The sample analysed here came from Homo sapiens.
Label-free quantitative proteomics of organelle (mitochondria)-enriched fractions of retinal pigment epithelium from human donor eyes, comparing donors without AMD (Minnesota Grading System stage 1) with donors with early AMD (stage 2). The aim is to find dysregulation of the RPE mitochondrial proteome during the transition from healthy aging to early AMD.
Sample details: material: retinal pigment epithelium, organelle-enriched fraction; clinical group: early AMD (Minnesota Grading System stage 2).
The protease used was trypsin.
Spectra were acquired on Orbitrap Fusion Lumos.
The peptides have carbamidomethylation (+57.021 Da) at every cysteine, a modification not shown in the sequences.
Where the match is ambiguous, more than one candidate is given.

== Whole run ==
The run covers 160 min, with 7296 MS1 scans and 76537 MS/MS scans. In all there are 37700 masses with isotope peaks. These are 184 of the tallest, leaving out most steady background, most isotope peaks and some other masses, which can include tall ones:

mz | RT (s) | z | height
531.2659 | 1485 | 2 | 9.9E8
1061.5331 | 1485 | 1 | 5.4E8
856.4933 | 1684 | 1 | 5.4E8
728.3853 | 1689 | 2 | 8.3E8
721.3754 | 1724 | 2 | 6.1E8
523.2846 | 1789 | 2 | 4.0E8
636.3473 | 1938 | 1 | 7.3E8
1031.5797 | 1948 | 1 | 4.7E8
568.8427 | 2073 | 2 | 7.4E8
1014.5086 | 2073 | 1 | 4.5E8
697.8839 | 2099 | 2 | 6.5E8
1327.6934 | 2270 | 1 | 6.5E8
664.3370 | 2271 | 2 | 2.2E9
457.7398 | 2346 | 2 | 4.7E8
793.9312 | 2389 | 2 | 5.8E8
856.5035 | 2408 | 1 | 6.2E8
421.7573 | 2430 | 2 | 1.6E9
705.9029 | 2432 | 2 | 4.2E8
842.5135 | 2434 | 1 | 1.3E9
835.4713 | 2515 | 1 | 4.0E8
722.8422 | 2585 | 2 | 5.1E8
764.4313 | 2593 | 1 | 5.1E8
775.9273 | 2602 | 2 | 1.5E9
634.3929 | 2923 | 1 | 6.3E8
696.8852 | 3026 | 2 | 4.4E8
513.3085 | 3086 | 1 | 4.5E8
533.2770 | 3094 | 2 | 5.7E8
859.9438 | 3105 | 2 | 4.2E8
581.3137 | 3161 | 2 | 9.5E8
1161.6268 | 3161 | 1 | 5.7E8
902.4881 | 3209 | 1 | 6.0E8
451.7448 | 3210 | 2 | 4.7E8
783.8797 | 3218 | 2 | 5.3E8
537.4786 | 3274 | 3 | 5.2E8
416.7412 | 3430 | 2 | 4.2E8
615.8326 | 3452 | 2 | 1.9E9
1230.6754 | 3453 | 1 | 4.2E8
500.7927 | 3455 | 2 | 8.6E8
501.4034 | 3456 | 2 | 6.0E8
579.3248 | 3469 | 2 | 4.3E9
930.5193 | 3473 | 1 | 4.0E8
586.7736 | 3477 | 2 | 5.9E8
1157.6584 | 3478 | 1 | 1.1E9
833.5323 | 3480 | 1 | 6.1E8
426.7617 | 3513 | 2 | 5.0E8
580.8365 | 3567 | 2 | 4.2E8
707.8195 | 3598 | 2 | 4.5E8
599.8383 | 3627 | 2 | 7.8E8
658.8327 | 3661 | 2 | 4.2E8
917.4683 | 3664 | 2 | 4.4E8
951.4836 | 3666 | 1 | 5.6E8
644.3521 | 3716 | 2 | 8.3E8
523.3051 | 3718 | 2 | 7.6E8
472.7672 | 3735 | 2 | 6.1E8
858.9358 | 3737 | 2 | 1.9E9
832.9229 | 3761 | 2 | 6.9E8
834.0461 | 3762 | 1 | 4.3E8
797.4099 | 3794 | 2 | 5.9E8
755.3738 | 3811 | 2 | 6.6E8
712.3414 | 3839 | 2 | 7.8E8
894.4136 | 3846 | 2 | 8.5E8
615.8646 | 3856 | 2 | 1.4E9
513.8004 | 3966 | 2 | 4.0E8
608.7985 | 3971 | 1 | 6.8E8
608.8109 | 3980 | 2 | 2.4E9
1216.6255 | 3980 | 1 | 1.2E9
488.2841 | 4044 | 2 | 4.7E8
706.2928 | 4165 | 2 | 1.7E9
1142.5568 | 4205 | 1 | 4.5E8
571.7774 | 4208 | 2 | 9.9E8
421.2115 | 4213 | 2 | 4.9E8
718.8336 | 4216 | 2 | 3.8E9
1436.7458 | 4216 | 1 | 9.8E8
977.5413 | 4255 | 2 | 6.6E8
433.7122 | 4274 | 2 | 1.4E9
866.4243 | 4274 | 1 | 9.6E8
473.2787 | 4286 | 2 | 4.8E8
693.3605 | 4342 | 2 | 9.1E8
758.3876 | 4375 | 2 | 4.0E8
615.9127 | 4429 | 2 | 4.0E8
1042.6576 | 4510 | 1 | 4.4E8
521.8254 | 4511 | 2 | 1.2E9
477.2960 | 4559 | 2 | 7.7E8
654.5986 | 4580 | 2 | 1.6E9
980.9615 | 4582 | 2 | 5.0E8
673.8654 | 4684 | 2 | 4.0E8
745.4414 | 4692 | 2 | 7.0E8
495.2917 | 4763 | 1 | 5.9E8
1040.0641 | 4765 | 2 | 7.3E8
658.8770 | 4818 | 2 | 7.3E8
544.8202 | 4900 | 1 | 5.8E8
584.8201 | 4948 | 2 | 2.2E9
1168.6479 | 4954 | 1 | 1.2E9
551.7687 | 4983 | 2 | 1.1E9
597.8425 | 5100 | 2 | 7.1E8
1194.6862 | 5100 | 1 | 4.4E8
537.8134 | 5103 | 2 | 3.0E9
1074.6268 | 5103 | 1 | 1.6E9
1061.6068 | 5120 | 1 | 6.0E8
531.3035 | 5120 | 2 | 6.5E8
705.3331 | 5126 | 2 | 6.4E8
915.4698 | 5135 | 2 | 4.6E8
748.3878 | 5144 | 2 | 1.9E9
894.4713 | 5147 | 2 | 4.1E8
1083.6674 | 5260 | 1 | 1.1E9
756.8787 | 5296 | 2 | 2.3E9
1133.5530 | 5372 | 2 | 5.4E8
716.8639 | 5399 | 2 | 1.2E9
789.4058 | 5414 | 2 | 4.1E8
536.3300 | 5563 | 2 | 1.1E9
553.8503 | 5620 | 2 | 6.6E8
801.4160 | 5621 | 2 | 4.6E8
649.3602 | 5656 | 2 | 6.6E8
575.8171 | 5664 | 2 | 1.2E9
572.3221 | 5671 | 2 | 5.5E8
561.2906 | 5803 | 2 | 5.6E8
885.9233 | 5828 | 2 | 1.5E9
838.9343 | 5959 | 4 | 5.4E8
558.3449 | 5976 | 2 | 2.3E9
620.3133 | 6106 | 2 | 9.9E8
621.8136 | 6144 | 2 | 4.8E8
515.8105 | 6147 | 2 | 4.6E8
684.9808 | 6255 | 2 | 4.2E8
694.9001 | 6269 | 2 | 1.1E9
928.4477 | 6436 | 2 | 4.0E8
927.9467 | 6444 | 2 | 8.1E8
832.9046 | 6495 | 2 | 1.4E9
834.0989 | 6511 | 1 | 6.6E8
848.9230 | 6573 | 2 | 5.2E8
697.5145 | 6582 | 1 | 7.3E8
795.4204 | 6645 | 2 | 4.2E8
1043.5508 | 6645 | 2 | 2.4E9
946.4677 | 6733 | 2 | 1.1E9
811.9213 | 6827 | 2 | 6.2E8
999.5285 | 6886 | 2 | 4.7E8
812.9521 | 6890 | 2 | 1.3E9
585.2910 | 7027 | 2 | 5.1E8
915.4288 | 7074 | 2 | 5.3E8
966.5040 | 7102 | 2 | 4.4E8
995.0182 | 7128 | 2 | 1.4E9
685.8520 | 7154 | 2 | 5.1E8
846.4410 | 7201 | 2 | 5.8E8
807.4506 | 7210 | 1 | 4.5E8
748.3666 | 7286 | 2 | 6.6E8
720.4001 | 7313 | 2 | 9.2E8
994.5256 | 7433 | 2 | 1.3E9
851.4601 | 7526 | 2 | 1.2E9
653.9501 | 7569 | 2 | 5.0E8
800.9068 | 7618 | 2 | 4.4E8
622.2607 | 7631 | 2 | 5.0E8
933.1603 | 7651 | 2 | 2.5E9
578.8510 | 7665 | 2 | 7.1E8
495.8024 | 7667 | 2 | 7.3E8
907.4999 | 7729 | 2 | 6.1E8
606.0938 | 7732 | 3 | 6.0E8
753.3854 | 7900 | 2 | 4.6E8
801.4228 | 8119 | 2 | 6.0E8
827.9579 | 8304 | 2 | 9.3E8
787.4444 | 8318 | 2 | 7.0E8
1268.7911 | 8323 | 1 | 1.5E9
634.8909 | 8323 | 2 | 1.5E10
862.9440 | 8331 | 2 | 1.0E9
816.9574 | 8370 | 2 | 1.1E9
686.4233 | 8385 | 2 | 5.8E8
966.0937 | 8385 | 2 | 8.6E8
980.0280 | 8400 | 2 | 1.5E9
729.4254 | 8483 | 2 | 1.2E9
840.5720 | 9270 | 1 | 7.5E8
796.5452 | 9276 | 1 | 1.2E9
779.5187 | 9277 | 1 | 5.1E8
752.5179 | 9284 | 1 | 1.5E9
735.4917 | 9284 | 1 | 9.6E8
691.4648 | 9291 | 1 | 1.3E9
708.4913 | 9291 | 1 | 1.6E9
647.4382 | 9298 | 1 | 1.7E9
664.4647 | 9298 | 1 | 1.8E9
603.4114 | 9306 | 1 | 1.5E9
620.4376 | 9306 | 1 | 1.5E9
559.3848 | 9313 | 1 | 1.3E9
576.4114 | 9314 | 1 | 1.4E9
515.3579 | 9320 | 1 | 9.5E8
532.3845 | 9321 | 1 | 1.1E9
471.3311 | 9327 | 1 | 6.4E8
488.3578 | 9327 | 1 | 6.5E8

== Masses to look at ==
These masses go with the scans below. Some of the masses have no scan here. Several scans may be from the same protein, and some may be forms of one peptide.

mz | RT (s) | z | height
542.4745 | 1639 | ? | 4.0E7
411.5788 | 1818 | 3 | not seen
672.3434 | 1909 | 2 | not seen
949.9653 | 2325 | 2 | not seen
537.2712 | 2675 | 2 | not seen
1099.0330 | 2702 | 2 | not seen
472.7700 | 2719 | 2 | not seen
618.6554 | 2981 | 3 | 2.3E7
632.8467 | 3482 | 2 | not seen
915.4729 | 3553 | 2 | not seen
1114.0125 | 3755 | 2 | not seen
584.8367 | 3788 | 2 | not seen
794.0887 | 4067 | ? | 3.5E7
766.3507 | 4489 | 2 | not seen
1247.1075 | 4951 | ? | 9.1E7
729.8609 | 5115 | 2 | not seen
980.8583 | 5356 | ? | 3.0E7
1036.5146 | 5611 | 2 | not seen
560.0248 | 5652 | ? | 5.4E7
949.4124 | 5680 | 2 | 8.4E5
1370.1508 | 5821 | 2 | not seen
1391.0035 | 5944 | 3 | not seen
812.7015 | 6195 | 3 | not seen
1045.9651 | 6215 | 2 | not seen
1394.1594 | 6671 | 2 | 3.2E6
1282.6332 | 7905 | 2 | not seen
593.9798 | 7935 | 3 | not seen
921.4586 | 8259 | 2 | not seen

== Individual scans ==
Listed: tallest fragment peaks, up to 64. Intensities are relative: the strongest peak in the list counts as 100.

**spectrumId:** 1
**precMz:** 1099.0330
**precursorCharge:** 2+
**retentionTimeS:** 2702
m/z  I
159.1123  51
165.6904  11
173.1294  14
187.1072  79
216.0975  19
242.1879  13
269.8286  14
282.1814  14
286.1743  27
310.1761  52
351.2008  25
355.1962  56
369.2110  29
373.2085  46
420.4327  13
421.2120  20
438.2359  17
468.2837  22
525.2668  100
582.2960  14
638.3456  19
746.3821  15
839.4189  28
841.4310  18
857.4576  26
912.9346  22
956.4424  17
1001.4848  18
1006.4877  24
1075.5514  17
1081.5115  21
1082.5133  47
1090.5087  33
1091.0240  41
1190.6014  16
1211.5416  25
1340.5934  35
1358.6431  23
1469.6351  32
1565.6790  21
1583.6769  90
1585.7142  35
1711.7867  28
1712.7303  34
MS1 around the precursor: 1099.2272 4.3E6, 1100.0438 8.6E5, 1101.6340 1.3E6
Marked peaks:
310.1761: y2
438.2359: y3
525.2668: y4
638.3456: y5
839.4189: y7
1082.5133: y9
1211.5416: y10
1340.5934: y11
1469.6351: y12
1583.6769: y13
1711.7867: y14
912.9346: y15 2+
956.4424: y16 2+
187.1072: b2
286.1743: b3
373.2085: b4
857.4576: b8
1358.6431: b12
421.2120: y3-NH3
1565.6790: y13-H2O
355.1962: b4-H2O
468.2837: b5-H2O
159.1123: a2
1090.5087: parent-NH3 2+
216.0975: internal SQ
242.1879: internal LK
Sequence: SVVSLKNEEENENSISQYK
P(correct): 99%
Source protein: Small ribosomal subunit protein mS35 (MRPS35, P82673)

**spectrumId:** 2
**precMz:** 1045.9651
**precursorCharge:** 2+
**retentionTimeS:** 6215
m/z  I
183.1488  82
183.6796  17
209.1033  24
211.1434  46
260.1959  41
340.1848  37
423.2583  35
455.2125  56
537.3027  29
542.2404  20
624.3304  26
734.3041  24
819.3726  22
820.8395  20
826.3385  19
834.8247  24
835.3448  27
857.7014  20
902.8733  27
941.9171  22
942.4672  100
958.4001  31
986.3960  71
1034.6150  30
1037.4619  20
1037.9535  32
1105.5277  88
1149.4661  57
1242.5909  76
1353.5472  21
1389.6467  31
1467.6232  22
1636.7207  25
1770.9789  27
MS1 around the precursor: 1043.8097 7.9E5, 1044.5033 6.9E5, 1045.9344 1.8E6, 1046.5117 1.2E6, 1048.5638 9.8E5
Marked peaks:
260.1959: y2
423.2583: y3
537.3027: y4
624.3304: y5
942.4672: y8
1105.5277: y9
1242.5909: y10
1389.6467: y11
1636.7207: y13
211.1434: b2
340.1848: b3
455.2125: b4
542.2404: b5
986.3960: b8
1149.4661: b9
1353.5472: b11
734.3041: b12 2+
834.8247: b14 2+
826.3385: b14-NH3 2+
183.1488: a2
958.4001: a8
1037.4619: parent-NH3 2+
Sequence: PLEDSCFHYGFNSNYLK
P(correct): 99%
Source protein: Epoxide hydrolase 1 (EPHX1, P07099)

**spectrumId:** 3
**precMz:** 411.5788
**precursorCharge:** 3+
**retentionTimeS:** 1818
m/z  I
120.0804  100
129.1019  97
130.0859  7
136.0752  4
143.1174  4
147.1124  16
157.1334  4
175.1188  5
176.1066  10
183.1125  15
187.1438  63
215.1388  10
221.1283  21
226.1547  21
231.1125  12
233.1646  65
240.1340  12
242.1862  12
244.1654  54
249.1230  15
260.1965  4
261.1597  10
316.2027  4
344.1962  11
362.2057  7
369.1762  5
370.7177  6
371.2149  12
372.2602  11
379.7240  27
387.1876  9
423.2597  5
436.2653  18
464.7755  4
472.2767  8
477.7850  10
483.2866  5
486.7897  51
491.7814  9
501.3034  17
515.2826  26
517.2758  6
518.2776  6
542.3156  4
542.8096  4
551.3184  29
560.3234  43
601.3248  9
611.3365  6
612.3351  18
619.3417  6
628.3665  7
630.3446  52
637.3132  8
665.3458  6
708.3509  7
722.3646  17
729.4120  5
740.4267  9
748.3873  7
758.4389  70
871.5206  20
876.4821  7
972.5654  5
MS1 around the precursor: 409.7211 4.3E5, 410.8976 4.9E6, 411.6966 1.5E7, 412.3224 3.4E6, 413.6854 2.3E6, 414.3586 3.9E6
Marked peaks:
147.1124: y1
244.1654: y2
372.2602: y3
501.3034: y4
630.3446: y5
758.4389: y6
379.7240: y6 2+
871.5206: y7
436.2653: y7 2+
972.5654: y8
486.7897: y8 2+
560.3234: y9 2+
261.1597: b2
362.2057: b3
129.1019: y1-H2O
130.0859: y1-NH3
226.1547: y2-H2O
483.2866: y4-H2O
612.3351: y5-H2O
740.4267: y6-H2O
370.7177: y6-H2O 2+
477.7850: y8-H2O 2+
551.3184: y9-H2O 2+
344.1962: b3-H2O
233.1646: a2
187.1438: internal TL-CO
215.1388: internal TL
221.1283: internal FT-CO
231.1125: internal FT-H2O
242.1862: internal LK
249.1230: internal FT
369.1762: internal KEE-H2O
387.1876: internal KEE
472.2767: internal TLKE
515.2826: internal KEEK
120.0804: immonium F
Sequence: LFTLKEEKPK
P(correct): 99%
Source protein: ADP-ribosylation factor-like protein 6-interacting protein 1 (ARL6IP1, Q15041)

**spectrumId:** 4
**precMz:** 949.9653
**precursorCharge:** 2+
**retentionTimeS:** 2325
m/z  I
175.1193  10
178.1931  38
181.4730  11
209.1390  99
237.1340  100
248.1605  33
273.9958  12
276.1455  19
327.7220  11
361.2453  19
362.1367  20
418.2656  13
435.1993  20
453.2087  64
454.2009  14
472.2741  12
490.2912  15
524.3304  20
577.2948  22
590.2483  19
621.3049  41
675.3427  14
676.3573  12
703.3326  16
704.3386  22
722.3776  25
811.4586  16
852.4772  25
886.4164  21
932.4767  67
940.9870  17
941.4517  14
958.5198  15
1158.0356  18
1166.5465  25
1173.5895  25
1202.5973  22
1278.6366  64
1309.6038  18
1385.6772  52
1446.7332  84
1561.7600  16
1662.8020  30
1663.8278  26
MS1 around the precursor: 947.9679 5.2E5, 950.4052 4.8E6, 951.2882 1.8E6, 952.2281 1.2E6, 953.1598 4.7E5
Marked peaks:
248.1605: y2
361.2453: y3
418.2656: y4
1278.6366: y13
675.3427: y14 2+
1446.7332: y15
1561.7600: y16
1662.8020: y17
237.1340: b2
453.2087: b4
621.3049: b6
1309.6038: b13
472.2741: y5-NH3
435.1993: b4-H2O
209.1390: a2
941.4517: parent-NH3 2+
Sequence: HVTDPAPCSTSGVTAGLTK
P(correct): 99%
Source protein: Rab-3A-interacting protein (RAB3IP, Q96QF0)

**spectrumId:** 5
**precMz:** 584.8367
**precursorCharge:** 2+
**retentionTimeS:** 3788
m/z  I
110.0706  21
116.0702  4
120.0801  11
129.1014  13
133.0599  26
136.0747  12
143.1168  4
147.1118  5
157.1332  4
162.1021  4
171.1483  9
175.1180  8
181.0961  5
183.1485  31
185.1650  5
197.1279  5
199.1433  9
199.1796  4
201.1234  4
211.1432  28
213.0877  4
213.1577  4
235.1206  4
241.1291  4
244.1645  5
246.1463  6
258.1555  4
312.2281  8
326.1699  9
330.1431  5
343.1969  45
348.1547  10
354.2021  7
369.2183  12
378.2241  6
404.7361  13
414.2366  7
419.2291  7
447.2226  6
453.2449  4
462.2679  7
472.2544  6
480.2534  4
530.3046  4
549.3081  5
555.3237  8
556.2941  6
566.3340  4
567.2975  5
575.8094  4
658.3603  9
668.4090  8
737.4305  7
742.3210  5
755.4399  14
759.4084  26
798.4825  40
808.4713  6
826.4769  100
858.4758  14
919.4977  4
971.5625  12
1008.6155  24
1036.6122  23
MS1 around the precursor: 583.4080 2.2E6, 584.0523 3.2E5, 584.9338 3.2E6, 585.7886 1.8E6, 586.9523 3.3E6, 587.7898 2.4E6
Marked peaks:
133.0599: y1
246.1463: y2
343.1969: y3
414.2366: y4
258.1555: b2
555.3237: b5
668.4090: b6
755.4399: b7
378.2241: b7 2+
826.4769: b8
462.2679: b9 2+
1036.6122: b10
326.1699: y3-NH3
241.1291: b2-NH3
737.4305: b7-H2O
369.2183: b7-H2O 2+
808.4713: b8-H2O
404.7361: b8-H2O 2+
798.4825: a8
1008.6155: a10
183.1485: internal PI-CO
201.1234: internal SL
211.1432: internal PI
Sequence: TRPSLLSAPIN
P(correct): 99%
Source protein: Lysosomal amino acid transporter 1 homolog (SLC66A1, Q6ZP29)

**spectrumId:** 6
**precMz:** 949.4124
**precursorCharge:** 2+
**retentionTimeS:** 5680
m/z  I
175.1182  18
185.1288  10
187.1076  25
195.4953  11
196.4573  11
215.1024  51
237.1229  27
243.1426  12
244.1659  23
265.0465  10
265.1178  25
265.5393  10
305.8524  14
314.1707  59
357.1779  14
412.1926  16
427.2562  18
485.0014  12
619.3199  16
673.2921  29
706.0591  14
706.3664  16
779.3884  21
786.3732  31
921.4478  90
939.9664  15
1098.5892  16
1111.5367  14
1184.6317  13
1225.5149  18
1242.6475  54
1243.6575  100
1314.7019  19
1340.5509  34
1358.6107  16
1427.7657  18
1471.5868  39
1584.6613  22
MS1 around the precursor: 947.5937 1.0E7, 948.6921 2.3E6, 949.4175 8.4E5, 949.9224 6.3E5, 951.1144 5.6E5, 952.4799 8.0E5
Marked peaks:
1225.5149: y10
1340.5509: y11
1471.5868: y12
1584.6613: y13
215.1024: b2
314.1707: b3
427.2562: b4
187.1076: a2
Sequence: DVVLMDDDVECTMVEK
P(correct): 90%
Source protein: Protein kinase C theta type (PRKCQ, Q04759)

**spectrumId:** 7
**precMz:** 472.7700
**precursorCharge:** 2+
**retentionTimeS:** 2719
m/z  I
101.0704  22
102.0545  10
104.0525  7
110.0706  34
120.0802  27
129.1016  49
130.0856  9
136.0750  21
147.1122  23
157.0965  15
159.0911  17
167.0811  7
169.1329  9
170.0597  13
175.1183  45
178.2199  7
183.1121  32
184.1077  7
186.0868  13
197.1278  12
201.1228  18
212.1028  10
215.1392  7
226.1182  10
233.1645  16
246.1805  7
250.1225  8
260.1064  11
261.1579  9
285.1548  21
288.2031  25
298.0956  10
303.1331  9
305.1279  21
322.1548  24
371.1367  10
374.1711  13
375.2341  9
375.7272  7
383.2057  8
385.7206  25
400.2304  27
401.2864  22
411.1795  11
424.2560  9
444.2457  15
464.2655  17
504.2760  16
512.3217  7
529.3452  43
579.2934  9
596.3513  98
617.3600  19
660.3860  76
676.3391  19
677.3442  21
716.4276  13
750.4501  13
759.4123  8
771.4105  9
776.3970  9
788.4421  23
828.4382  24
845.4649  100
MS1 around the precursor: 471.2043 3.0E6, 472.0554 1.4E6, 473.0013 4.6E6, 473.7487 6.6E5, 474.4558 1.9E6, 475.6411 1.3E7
Marked peaks:
175.1183: y1
288.2031: y2
401.2864: y3
529.3452: y4
660.3860: y5
788.4421: y6
845.4649: y7
157.0965: b2
285.1548: b3
512.3217: y4-NH3
771.4105: y6-NH3
828.4382: y7-NH3
129.1016: a2
101.0704: immonium Q
104.0525: immonium M
Sequence: VGQMQILR
P(correct): 99%
Source protein: WASH complex subunit 5 (WASHC5, Q12768)

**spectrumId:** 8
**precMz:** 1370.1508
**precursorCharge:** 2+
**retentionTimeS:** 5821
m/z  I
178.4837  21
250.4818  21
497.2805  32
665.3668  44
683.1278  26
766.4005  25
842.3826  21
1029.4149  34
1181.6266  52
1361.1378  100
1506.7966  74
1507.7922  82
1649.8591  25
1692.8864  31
Marked peaks:
497.2805: y4
665.3668: y6
1181.6266: y12
1506.7966: y15
1692.8864: y16
1029.4149: b9-NH3
1361.1378: parent-NH3 2+
1507.7922: y15 iso1
Sequence: QNAHFSTMEWPIDGGTSLTPAPPQR via the M+1 peak
P(correct): 60%
Source protein: LLGL scribble cell polarity complex component 2 (LLGL2, Q6P1M3), if the peptide is right

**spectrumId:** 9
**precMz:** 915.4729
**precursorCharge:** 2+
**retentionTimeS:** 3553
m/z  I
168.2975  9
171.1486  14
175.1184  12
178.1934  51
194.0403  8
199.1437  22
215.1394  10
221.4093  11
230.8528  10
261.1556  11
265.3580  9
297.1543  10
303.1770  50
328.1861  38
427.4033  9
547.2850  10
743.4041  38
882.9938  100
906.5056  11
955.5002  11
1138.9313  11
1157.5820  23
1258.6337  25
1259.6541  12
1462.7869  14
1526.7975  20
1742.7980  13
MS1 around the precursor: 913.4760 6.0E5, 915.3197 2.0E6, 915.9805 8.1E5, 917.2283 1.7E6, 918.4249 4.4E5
Marked peaks:
261.1556: y2
547.2850: y5
743.4041: y7
1157.5820: y12
1258.6337: y13
199.1437: b2
328.1861: b3
171.1486: a2
Sequence: VVELMTGGAQTPVTNANK
P(correct): 90%
Source protein: Apoptosis-resistant E3 ubiquitin protein ligase 1 (AREL1, O15033)

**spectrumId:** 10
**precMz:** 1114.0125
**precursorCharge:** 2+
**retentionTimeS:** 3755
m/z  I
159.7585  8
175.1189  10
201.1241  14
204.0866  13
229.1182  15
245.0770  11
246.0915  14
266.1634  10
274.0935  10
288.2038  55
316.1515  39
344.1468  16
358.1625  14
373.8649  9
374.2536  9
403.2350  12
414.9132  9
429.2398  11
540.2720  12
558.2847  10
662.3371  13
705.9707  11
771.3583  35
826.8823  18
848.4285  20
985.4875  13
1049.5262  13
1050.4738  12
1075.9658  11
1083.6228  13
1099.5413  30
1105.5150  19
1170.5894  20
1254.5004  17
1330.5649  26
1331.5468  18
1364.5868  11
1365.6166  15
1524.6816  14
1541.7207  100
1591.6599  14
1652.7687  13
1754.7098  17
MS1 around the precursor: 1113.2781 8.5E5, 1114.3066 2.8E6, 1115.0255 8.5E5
Marked peaks:
175.1189: y1
288.2038: y2
403.2350: y3
662.3371: y5
848.4285: y7
985.4875: y8
1099.5413: y10
1170.5894: y11
1541.7207: y14
771.3583: y14 2+
201.1241: b2
316.1515: b3
429.2398: b4
558.2847: b5
1524.6816: y14-NH3
1652.7687: y15-NH3
826.8823: y15-NH3 2+
540.2720: b5-H2O
1105.5150: parent-NH3 2+
229.1182: internal ID
358.1625: internal DLE
Sequence: SIDLEQPNCAGGHSVCVDLR
P(correct): 99%
Source protein: Integrin alpha-7 (ITGA7, Q13683)

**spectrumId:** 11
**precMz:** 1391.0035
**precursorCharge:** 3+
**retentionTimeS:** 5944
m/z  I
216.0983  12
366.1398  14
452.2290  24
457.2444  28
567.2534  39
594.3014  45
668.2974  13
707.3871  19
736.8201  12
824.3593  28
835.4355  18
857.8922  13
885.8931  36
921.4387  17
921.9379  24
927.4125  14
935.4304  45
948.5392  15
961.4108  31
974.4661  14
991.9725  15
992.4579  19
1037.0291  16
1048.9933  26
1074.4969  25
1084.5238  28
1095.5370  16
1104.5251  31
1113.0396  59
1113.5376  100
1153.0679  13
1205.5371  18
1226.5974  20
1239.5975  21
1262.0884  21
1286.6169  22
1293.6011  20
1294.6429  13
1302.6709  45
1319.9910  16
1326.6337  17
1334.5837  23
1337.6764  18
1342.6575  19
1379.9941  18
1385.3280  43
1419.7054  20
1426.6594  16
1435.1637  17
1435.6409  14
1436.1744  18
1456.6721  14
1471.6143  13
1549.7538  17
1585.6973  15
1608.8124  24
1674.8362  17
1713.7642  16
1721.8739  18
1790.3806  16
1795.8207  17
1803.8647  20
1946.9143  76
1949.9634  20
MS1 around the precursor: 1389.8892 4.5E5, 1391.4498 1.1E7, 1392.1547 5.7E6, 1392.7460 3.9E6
Marked peaks:
457.2444: y3
594.3014: y4
707.3871: y5
835.4355: y6
948.5392: y7
1302.6709: y10
1946.9143: y16
216.0983: b2
452.2290: b4
567.2534: b5
824.3593: b7
961.4108: b8
1074.4969: b9
1205.5371: b10
1334.5837: b11
1471.6143: b12
1713.7642: b14
885.8931: b15 2+
935.4304: b16 2+
991.9725: b17 2+
1048.9933: b18 2+
1113.0396: b19 2+
1435.1637: b25 2+
1104.5251: b19-NH3 2+
1153.0679: b20-NH3 2+
1426.6594: b25-NH3 2+
1385.3280: parent-NH3 3+
1113.5376: b19 2+ iso1
Sequence: NTVHDQEHIMEHLEGVINKPEAEMSPQELQLHYFK
P(correct): 99%
Source protein: Multiple coagulation factor deficiency protein 2 (MCFD2, Q8NI22)

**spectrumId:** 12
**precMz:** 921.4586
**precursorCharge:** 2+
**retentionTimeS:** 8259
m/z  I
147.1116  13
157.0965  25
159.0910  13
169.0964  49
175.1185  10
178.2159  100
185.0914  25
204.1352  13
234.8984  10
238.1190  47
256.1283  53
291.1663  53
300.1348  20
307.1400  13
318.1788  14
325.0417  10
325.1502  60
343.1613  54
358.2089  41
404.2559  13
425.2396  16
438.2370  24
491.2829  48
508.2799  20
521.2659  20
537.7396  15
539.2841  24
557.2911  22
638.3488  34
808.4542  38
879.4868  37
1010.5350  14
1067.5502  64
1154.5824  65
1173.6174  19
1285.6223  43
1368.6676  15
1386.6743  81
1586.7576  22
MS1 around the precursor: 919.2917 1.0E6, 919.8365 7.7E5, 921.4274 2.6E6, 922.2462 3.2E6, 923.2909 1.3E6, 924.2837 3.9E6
Marked peaks:
147.1116: y1
204.1352: y2
291.1663: y3
404.2559: y4
491.2829: y5
638.3488: y6
808.4542: y8
879.4868: y9
1010.5350: y10
1067.5502: y11
1154.5824: y12
1285.6223: y13
1386.6743: y14
185.0914: b2
256.1283: b3
343.1613: b4
557.2911: b6
1368.6676: y14-H2O
238.1190: b3-H2O
325.1502: b4-H2O
438.2370: b5-H2O
539.2841: b6-H2O
157.0965: a2
169.0964: internal PA
318.1788: internal GLF
Sequence: SPASLTMSGMAGLFSISGK
P(correct): 99%
Source protein: Thioredoxin-related transmembrane protein 4 (TMX4, Q9H1E5)

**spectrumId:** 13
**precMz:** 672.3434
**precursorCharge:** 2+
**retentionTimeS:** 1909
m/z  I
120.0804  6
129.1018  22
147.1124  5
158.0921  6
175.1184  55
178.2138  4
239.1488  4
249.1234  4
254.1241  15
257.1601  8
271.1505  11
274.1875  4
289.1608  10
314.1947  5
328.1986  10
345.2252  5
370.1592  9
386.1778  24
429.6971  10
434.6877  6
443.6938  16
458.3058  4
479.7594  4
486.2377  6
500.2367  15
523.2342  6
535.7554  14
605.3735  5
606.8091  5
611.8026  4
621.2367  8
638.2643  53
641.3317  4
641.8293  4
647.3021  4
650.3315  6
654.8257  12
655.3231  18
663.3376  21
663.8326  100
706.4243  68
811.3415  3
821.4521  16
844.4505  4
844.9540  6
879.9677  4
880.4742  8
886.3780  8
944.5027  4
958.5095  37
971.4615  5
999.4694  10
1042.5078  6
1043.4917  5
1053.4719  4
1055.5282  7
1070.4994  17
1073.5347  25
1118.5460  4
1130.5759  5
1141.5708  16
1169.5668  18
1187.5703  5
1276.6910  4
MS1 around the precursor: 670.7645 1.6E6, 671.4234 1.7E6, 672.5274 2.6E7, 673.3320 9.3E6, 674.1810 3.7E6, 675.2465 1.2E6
Marked peaks:
175.1184: y1
274.1875: y2
345.2252: y3
458.3058: y4
605.3735: y5
706.4243: y6
821.4521: y7
958.5095: y8
479.7594: y8 2+
1073.5347: y9
271.1505: b2
386.1778: b3
523.2342: b4
638.2643: b5
370.1592: b6 2+
886.3780: b7
443.6938: b7 2+
999.4694: b8
500.2367: b8 2+
1070.4994: b9
535.7554: b9 2+
1169.5668: b10
158.0921: y1-NH3
257.1601: y2-NH3
328.1986: y3-NH3
1055.5282: y9-H2O
606.8091: y10-NH3 2+
254.1241: b2-NH3
621.2367: b5-NH3
434.6877: b7-H2O 2+
1053.4719: b9-NH3
1042.5078: a9
1141.5708: a10
663.3376: parent-H2O 2+
663.8326: parent-NH3 2+
249.1234: internal TF
120.0804: immonium F
Sequence: NRDHDTFLAVR
P(correct): 99%
Source protein: Vesicular integral-membrane protein VIP36 (LMAN2, Q12907)

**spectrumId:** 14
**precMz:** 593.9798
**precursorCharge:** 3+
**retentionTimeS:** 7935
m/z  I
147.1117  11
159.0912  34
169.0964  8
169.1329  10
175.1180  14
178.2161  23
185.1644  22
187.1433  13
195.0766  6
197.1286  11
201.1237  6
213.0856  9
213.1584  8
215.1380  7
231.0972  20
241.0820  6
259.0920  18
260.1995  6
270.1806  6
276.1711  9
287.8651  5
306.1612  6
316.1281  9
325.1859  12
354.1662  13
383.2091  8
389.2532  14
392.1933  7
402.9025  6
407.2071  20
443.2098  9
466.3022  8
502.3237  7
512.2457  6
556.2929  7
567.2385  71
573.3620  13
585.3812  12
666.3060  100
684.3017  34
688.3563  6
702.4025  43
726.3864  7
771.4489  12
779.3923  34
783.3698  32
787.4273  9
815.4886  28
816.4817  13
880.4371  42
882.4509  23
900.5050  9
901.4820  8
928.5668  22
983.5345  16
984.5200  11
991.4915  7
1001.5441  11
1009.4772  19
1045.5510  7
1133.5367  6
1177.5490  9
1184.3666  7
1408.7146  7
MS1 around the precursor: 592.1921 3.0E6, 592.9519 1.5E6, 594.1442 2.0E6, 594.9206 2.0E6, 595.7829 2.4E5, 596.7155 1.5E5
Marked peaks:
175.1180: y1
306.1612: y2
407.2071: y3
567.2385: y4
666.3060: y5
779.3923: y6
880.4371: y7
1009.4772: y8
276.1711: b2
389.2532: b3
585.3812: b5
771.4489: b6
900.5050: b7
1001.5441: b8
1177.5490: y9-H2O
983.5345: b8-H2O
984.5200: b8-NH3
169.1329: internal PV-CO
185.1644: internal IV-CO
187.1433: internal TI-CO
197.1286: internal PV
213.0856: internal ET-H2O
213.1584: internal IV
215.1380: internal TI
231.0972: internal ET
316.1281: internal WE
383.2091: internal PVW
726.3864: internal PVWETI
159.0912: immonium W
Sequence: FKLPVWETIVCTMR
P(correct): 99%
Source protein: AH receptor-interacting protein (AIP, O00170)

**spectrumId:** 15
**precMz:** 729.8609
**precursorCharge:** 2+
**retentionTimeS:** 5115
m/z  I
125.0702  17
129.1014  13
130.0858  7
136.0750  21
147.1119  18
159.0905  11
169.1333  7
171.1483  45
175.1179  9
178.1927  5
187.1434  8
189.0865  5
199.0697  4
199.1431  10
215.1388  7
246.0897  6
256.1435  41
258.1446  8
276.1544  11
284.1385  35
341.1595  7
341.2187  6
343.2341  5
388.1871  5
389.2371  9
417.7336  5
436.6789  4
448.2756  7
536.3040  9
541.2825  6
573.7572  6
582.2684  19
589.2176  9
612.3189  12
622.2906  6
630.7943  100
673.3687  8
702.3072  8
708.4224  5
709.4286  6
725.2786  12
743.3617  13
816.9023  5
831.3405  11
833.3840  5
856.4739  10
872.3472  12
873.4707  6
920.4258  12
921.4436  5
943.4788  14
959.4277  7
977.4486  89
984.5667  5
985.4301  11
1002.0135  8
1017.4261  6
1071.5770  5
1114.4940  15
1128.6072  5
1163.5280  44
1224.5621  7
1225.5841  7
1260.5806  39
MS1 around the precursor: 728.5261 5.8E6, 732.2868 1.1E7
Marked peaks:
147.1119: y1
276.1544: y2
389.2371: y3
536.3040: y4
673.3687: y5
833.3840: y6
920.4258: y7
977.4486: y8
1163.5280: y9
582.2684: y9 2+
1260.5806: y10
630.7943: y10 2+
199.1431: b2
129.1014: y1-H2O
130.0858: y1-NH3
258.1446: y2-H2O
959.4277: y8-H2O
573.7572: y9-NH3 2+
171.1483: a2
256.1435: internal PW-CO
284.1385: internal PW
341.1595: internal PWG
725.2786: internal PWGSCH
159.0905: immonium W
Sequence: VVPWGSCHFLEK
P(correct): 99%
Source protein: Signal peptide peptidase-like 2A (SPPL2A, Q8TCT8)

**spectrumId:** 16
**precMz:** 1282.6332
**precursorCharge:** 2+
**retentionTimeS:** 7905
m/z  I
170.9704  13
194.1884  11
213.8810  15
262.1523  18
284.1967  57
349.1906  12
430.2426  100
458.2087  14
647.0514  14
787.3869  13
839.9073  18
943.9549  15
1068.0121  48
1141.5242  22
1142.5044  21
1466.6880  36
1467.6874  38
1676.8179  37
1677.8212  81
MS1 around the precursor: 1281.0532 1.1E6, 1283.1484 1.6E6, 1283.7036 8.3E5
Marked peaks:
262.1523: y2
430.2426: y4
1141.5242: y10
1466.6880: y13
1676.8179: y15
284.1967: b3
1068.0121: b19 2+
458.2087: internal PVCT
1467.6874: y13 iso1
Sequence: GLLFPVCTPLPVEGELCHDPASR
P(correct): 90%
Source protein: Dickkopf-related protein 3 (DKK3, Q9UBP4)

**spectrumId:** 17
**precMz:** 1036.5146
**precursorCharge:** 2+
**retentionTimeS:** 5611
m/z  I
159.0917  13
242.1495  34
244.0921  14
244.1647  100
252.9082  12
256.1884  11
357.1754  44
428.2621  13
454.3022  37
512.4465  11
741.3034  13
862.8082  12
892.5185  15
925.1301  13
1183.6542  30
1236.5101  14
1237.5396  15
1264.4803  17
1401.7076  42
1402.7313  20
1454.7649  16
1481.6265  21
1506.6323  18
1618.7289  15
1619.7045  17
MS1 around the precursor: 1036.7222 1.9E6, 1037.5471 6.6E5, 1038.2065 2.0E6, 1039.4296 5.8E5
Marked peaks:
244.1647: y2
454.3022: y4
892.5185: y8
1183.6542: y10
1401.7076: y12
242.1495: b2
357.1754: b3
1618.7289: b13
244.0921: internal QD
159.0917: immonium W
Sequence: IQDWQSMYQSTHIPIPK
P(correct): 90%
Source protein: WASH complex subunit 5 (WASHC5, Q12768)

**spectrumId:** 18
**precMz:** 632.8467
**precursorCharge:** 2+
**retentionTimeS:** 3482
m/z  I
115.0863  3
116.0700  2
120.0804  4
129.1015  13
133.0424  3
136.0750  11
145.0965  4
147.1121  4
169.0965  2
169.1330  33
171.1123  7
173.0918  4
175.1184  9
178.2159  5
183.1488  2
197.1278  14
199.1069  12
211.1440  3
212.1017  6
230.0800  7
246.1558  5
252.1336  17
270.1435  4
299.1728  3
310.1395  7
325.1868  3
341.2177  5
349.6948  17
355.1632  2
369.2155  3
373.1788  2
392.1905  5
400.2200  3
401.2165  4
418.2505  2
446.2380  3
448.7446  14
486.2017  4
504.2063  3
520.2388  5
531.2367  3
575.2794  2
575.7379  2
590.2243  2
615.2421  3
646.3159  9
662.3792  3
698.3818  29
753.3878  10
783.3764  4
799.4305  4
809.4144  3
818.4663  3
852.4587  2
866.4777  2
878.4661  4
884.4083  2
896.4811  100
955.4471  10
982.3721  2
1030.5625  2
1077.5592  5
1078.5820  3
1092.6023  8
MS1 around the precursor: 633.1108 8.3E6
Marked peaks:
175.1184: y1
401.2165: y3
698.3818: y6
349.6948: y6 2+
799.4305: y7
400.2200: y7 2+
896.4811: y8
448.7446: y8 2+
1092.6023: y10
173.0918: b2
270.1435: b3
369.2155: b4
878.4661: y8-H2O
252.1336: b3-H2O
145.0965: a2
341.2177: a4
169.1330: internal PV-CO
171.1123: internal TP-CO
183.1488: internal LP-CO
197.1278: internal PV
199.1069: internal TP
211.1440: internal LP
Sequence: ATPVPTPSLPER
P(correct): 99%
Source protein: Small ribosomal subunit protein mS35 (MRPS35, P82673)

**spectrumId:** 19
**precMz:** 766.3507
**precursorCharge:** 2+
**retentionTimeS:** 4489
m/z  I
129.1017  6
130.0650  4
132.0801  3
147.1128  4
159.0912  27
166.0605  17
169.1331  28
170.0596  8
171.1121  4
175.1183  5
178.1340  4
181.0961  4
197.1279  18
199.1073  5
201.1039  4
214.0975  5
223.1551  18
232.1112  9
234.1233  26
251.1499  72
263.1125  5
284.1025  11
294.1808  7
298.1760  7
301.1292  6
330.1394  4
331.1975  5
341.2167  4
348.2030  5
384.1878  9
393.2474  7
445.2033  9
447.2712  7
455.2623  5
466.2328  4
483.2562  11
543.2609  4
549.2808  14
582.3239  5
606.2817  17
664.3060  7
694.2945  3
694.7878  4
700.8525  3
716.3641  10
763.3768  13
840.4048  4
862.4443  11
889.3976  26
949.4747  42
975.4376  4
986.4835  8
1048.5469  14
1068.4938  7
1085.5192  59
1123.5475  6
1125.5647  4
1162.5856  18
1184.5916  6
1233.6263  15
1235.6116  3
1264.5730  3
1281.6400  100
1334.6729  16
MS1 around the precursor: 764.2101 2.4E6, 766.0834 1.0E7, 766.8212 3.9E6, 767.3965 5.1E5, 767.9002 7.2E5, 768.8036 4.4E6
Marked peaks: no assignments
Sequence: none found
Some peaks fit a peptide that may have been co-isolated: VPTANVSVVDLTCR (2+, m/z 765.90): y1 175.1183, b2 197.1279, b3 298.1760, b5 483.2562, y4 549.2808, b6 582.3239, y5 664.3060, y6 763.3768, y7 862.4443, y8 949.4747, y9 1048.5469, y10 1162.5856, y11 1233.6263, y12 1334.6729

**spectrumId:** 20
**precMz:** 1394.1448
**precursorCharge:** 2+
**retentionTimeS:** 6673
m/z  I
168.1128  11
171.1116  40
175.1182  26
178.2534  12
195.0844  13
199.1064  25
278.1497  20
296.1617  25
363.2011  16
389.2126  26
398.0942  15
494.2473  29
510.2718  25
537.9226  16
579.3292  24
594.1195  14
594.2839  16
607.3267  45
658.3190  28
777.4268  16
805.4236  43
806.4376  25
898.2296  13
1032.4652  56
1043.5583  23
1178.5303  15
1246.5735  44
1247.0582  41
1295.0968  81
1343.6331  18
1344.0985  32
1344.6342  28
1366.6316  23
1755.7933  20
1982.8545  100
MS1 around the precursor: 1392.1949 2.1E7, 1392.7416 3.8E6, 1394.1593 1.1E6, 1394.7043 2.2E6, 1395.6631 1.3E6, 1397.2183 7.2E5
Marked peaks:
175.1182: y1
389.2126: y3
658.3190: y6
1032.4652: y10
1982.8545: y19
1246.5735: y24 2+
1295.0968: y25 2+
1343.6331: y26 2+
199.1064: b2
296.1617: b3
805.4236: b8
1755.7933: b17
1178.5303: y11-NH3
278.1497: b3-H2O
171.1116: a2
777.4268: a8
363.2011: internal PPPA
510.2718: internal PPAMI
607.3267: internal PPPAMI
Sequence: TPPPPAMIPMGPAYNGYPGGYPGDVDR
P(correct): 90%
Source protein: Lipolysis-stimulated lipoprotein receptor (LSR, Q86X29)

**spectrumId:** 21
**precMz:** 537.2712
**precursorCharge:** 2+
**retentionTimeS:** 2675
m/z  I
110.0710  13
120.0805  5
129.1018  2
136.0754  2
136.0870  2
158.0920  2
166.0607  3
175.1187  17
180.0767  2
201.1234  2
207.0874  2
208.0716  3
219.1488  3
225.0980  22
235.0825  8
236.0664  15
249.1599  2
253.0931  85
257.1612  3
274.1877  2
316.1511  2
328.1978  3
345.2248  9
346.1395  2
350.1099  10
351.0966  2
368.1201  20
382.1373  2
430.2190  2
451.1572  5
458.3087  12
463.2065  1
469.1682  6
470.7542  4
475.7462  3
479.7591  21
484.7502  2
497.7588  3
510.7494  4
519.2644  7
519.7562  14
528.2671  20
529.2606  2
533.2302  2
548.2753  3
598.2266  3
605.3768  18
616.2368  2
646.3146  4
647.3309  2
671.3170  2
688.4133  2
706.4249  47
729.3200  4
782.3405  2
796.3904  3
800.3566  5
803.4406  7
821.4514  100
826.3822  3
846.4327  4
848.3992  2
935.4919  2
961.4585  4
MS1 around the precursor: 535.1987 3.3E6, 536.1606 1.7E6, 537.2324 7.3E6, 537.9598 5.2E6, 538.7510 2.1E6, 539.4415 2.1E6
Compared with scan 13, this peptide measures about 270.14 Da lighter. Shared peaks include that scan's y1, y2, y3, y4, y5, y6, y7 and y8 2+. Shifted by that mass: that scan's b4 to 253.0931 (b2 here), b5 to 368.1201 (b3 here), b7 to 616.2368 (b5 here), b8 to 729.3200 (b6 here), b9 to 800.3566 (b7 here).
Marked peaks:
175.1187: y1
274.1877: y2
345.2248: y3
458.3087: y4
605.3768: y5
706.4249: y6
821.4514: y7
479.7591: y8 2+
253.0931: b2
368.1201: b3
469.1682: b4
616.2368: b5
729.3200: b6
800.3566: b7
158.0920: y1-NH3
257.1612: y2-NH3
328.1978: y3-NH3
688.4133: y6-H2O
803.4406: y7-H2O
470.7542: y8-H2O 2+
235.0825: b2-H2O
350.1099: b3-H2O
451.1572: b4-H2O
598.2266: b5-H2O
782.3405: b7-H2O
225.0980: a2
528.2671: parent-H2O 2+
110.0710: immonium H
120.0805: immonium F
Sequence: DHDTFLAVR
P(correct): 99%
Source protein: Vesicular integral-membrane protein VIP36 (LMAN2, Q12907)

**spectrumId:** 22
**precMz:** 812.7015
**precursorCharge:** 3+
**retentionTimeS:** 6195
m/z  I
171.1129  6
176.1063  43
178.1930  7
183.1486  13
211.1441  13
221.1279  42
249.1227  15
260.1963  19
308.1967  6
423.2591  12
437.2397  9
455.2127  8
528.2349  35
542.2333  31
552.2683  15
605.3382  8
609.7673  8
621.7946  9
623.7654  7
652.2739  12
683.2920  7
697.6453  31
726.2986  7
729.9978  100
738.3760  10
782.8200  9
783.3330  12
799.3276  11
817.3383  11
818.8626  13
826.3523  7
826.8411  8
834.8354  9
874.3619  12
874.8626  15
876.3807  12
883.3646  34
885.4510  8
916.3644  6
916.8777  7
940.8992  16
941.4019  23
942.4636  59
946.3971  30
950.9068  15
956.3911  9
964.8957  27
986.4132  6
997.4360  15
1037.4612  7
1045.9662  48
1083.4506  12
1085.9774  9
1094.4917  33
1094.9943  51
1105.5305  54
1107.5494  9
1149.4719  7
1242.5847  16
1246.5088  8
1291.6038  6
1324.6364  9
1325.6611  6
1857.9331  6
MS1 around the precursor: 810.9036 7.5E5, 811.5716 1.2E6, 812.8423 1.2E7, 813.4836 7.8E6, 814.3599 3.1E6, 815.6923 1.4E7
Compared with scan 2, this peptide measures about 345.17 Da heavier. Recurring here: that scan's y2, y3, y8, y9 and y10.
Marked peaks:
260.1963: y2
423.2591: y3
738.3760: y6
885.4510: y7
942.4636: y8
1105.5305: y9
1242.5847: y10
621.7946: y10 2+
818.8626: y13 2+
876.3807: y14 2+
940.8992: y15 2+
997.4360: y16 2+
1045.9662: y17 2+
697.6453: y17 3+
1094.4917: y18 2+
729.9978: y18 3+
249.1227: b2
1037.4612: y17-NH3 2+
1085.9774: y18-NH3 2+
941.4019: b16-H2O 2+
221.1279: a2
308.1967: internal PPL
437.2397: internal PPLE
455.2127: internal PLED
552.2683: internal PPLED
1094.9943: y18 2+ iso1
Sequence: FTPPLEDSCFHYGFNSNYLK
P(correct): 99%
Source protein: Epoxide hydrolase 1 (EPHX1, P07099)

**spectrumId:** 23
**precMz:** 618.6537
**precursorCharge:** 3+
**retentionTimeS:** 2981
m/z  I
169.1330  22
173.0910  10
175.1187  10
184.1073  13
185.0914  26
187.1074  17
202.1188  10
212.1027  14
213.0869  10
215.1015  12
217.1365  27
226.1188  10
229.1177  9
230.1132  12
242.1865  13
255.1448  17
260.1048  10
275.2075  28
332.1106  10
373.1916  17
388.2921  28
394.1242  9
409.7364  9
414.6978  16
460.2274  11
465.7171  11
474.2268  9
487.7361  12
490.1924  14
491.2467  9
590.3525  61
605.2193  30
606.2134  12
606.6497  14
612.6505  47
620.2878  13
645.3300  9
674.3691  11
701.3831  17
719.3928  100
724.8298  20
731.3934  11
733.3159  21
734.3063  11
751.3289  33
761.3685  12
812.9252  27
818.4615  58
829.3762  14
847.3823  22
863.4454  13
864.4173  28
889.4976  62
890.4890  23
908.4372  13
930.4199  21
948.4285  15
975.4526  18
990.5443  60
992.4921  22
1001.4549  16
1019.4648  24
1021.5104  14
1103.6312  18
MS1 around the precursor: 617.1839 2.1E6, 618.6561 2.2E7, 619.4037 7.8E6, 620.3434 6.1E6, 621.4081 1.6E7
Marked peaks:
275.2075: y2
388.2921: y3
590.3525: y5
719.3928: y6
818.4615: y7
409.7364: y7 2+
889.4976: y8
990.5443: y9
1103.6312: y10
731.3934: y13 2+
812.9252: y14 2+
863.4454: y15 2+
230.1132: b2
751.3289: b6
864.4173: b7
701.3831: y6-H2O
212.1027: b2-H2O
213.0869: b2-NH3
490.1924: b4-H2O
605.2193: b5-H2O
733.3159: b6-H2O
734.3063: b6-NH3
847.3823: b7-NH3
948.4285: b8-NH3
474.2268: b8-H2O 2+
1019.4648: b9-NH3
724.8298: b13-H2O 2+
202.1188: a2
612.6505: parent-H2O 3+
173.0910: internal TA
229.1177: internal VE
242.1865: internal KL
332.1106: internal ESD
394.1242: internal YDD
Sequence: QTYDDKLTAVESDLKK
P(correct): 99%
Source protein: Collectin-12 (COLEC12, Q5KU26)

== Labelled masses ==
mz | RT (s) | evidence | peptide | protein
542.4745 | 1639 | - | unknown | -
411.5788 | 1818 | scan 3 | LFTLKEEKPK | ARL6IP1
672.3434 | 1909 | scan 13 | NRDHDTFLAVR | LMAN2
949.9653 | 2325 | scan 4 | HVTDPAPCSTSGVTAGLTK | RAB3IP
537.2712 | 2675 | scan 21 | DHDTFLAVR | LMAN2
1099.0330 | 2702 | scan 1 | SVVSLKNEEENENSISQYK | MRPS35
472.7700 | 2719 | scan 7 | VGQMQILR | WASHC5
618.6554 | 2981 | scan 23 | QTYDDKLTAVESDLKK | COLEC12
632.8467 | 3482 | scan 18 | ATPVPTPSLPER | MRPS35
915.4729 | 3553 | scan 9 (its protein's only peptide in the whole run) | VVELMTGGAQTPVTNANK | AREL1 (rests on one peptide)
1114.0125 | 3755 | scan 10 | SIDLEQPNCAGGHSVCVDLR | ITGA7
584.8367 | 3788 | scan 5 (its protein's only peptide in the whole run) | TRPSLLSAPIN | SLC66A1 (rests on one peptide)
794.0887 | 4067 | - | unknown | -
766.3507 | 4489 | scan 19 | unknown | -
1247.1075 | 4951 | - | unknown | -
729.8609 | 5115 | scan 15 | VVPWGSCHFLEK | SPPL2A
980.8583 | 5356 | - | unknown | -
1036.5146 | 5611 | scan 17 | IQDWQSMYQSTHIPIPK | WASHC5
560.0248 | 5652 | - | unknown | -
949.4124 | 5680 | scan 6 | DVVLMDDDVECTMVEK | PRKCQ
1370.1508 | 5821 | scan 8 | QNAHFSTMEWPIDGGTSLTPAPPQR via the M+1 peak (uncertain) | LLGL2, if the peptide is right
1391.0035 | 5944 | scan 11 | NTVHDQEHIMEHLEGVINKPEAEMSPQELQLHYFK | MCFD2
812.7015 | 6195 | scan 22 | FTPPLEDSCFHYGFNSNYLK | EPHX1
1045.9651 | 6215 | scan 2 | PLEDSCFHYGFNSNYLK | EPHX1
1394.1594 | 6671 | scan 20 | TPPPPAMIPMGPAYNGYPGGYPGDVDR | LSR
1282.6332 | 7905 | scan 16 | GLLFPVCTPLPVEGELCHDPASR | DKK3
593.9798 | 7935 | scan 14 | FKLPVWETIVCTMR | AIP
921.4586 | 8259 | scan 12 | SPASLTMSGMAGLFSISGK | TMX4

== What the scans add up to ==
- Scans 1 and 18: 2 peptides of Small ribosomal subunit protein mS35 (MRPS35, P82673). These scans cover residues 29-40 and 295-313 of its 323 residues.
- Scans 2 and 22: 2 peptides of Epoxide hydrolase 1 (EPHX1, P07099). These scans cover residues 72-91 of its 455 residues.
- Scans 7 and 17: 2 peptides of WASH complex subunit 5 (WASHC5, Q12768). These scans cover residues 794-810 and 951-958 of its 1159 residues.
- Scans 13 and 21: 2 peptides of Vesicular integral-membrane protein VIP36 (LMAN2, Q12907). These scans cover residues 208-218 of its 356 residues.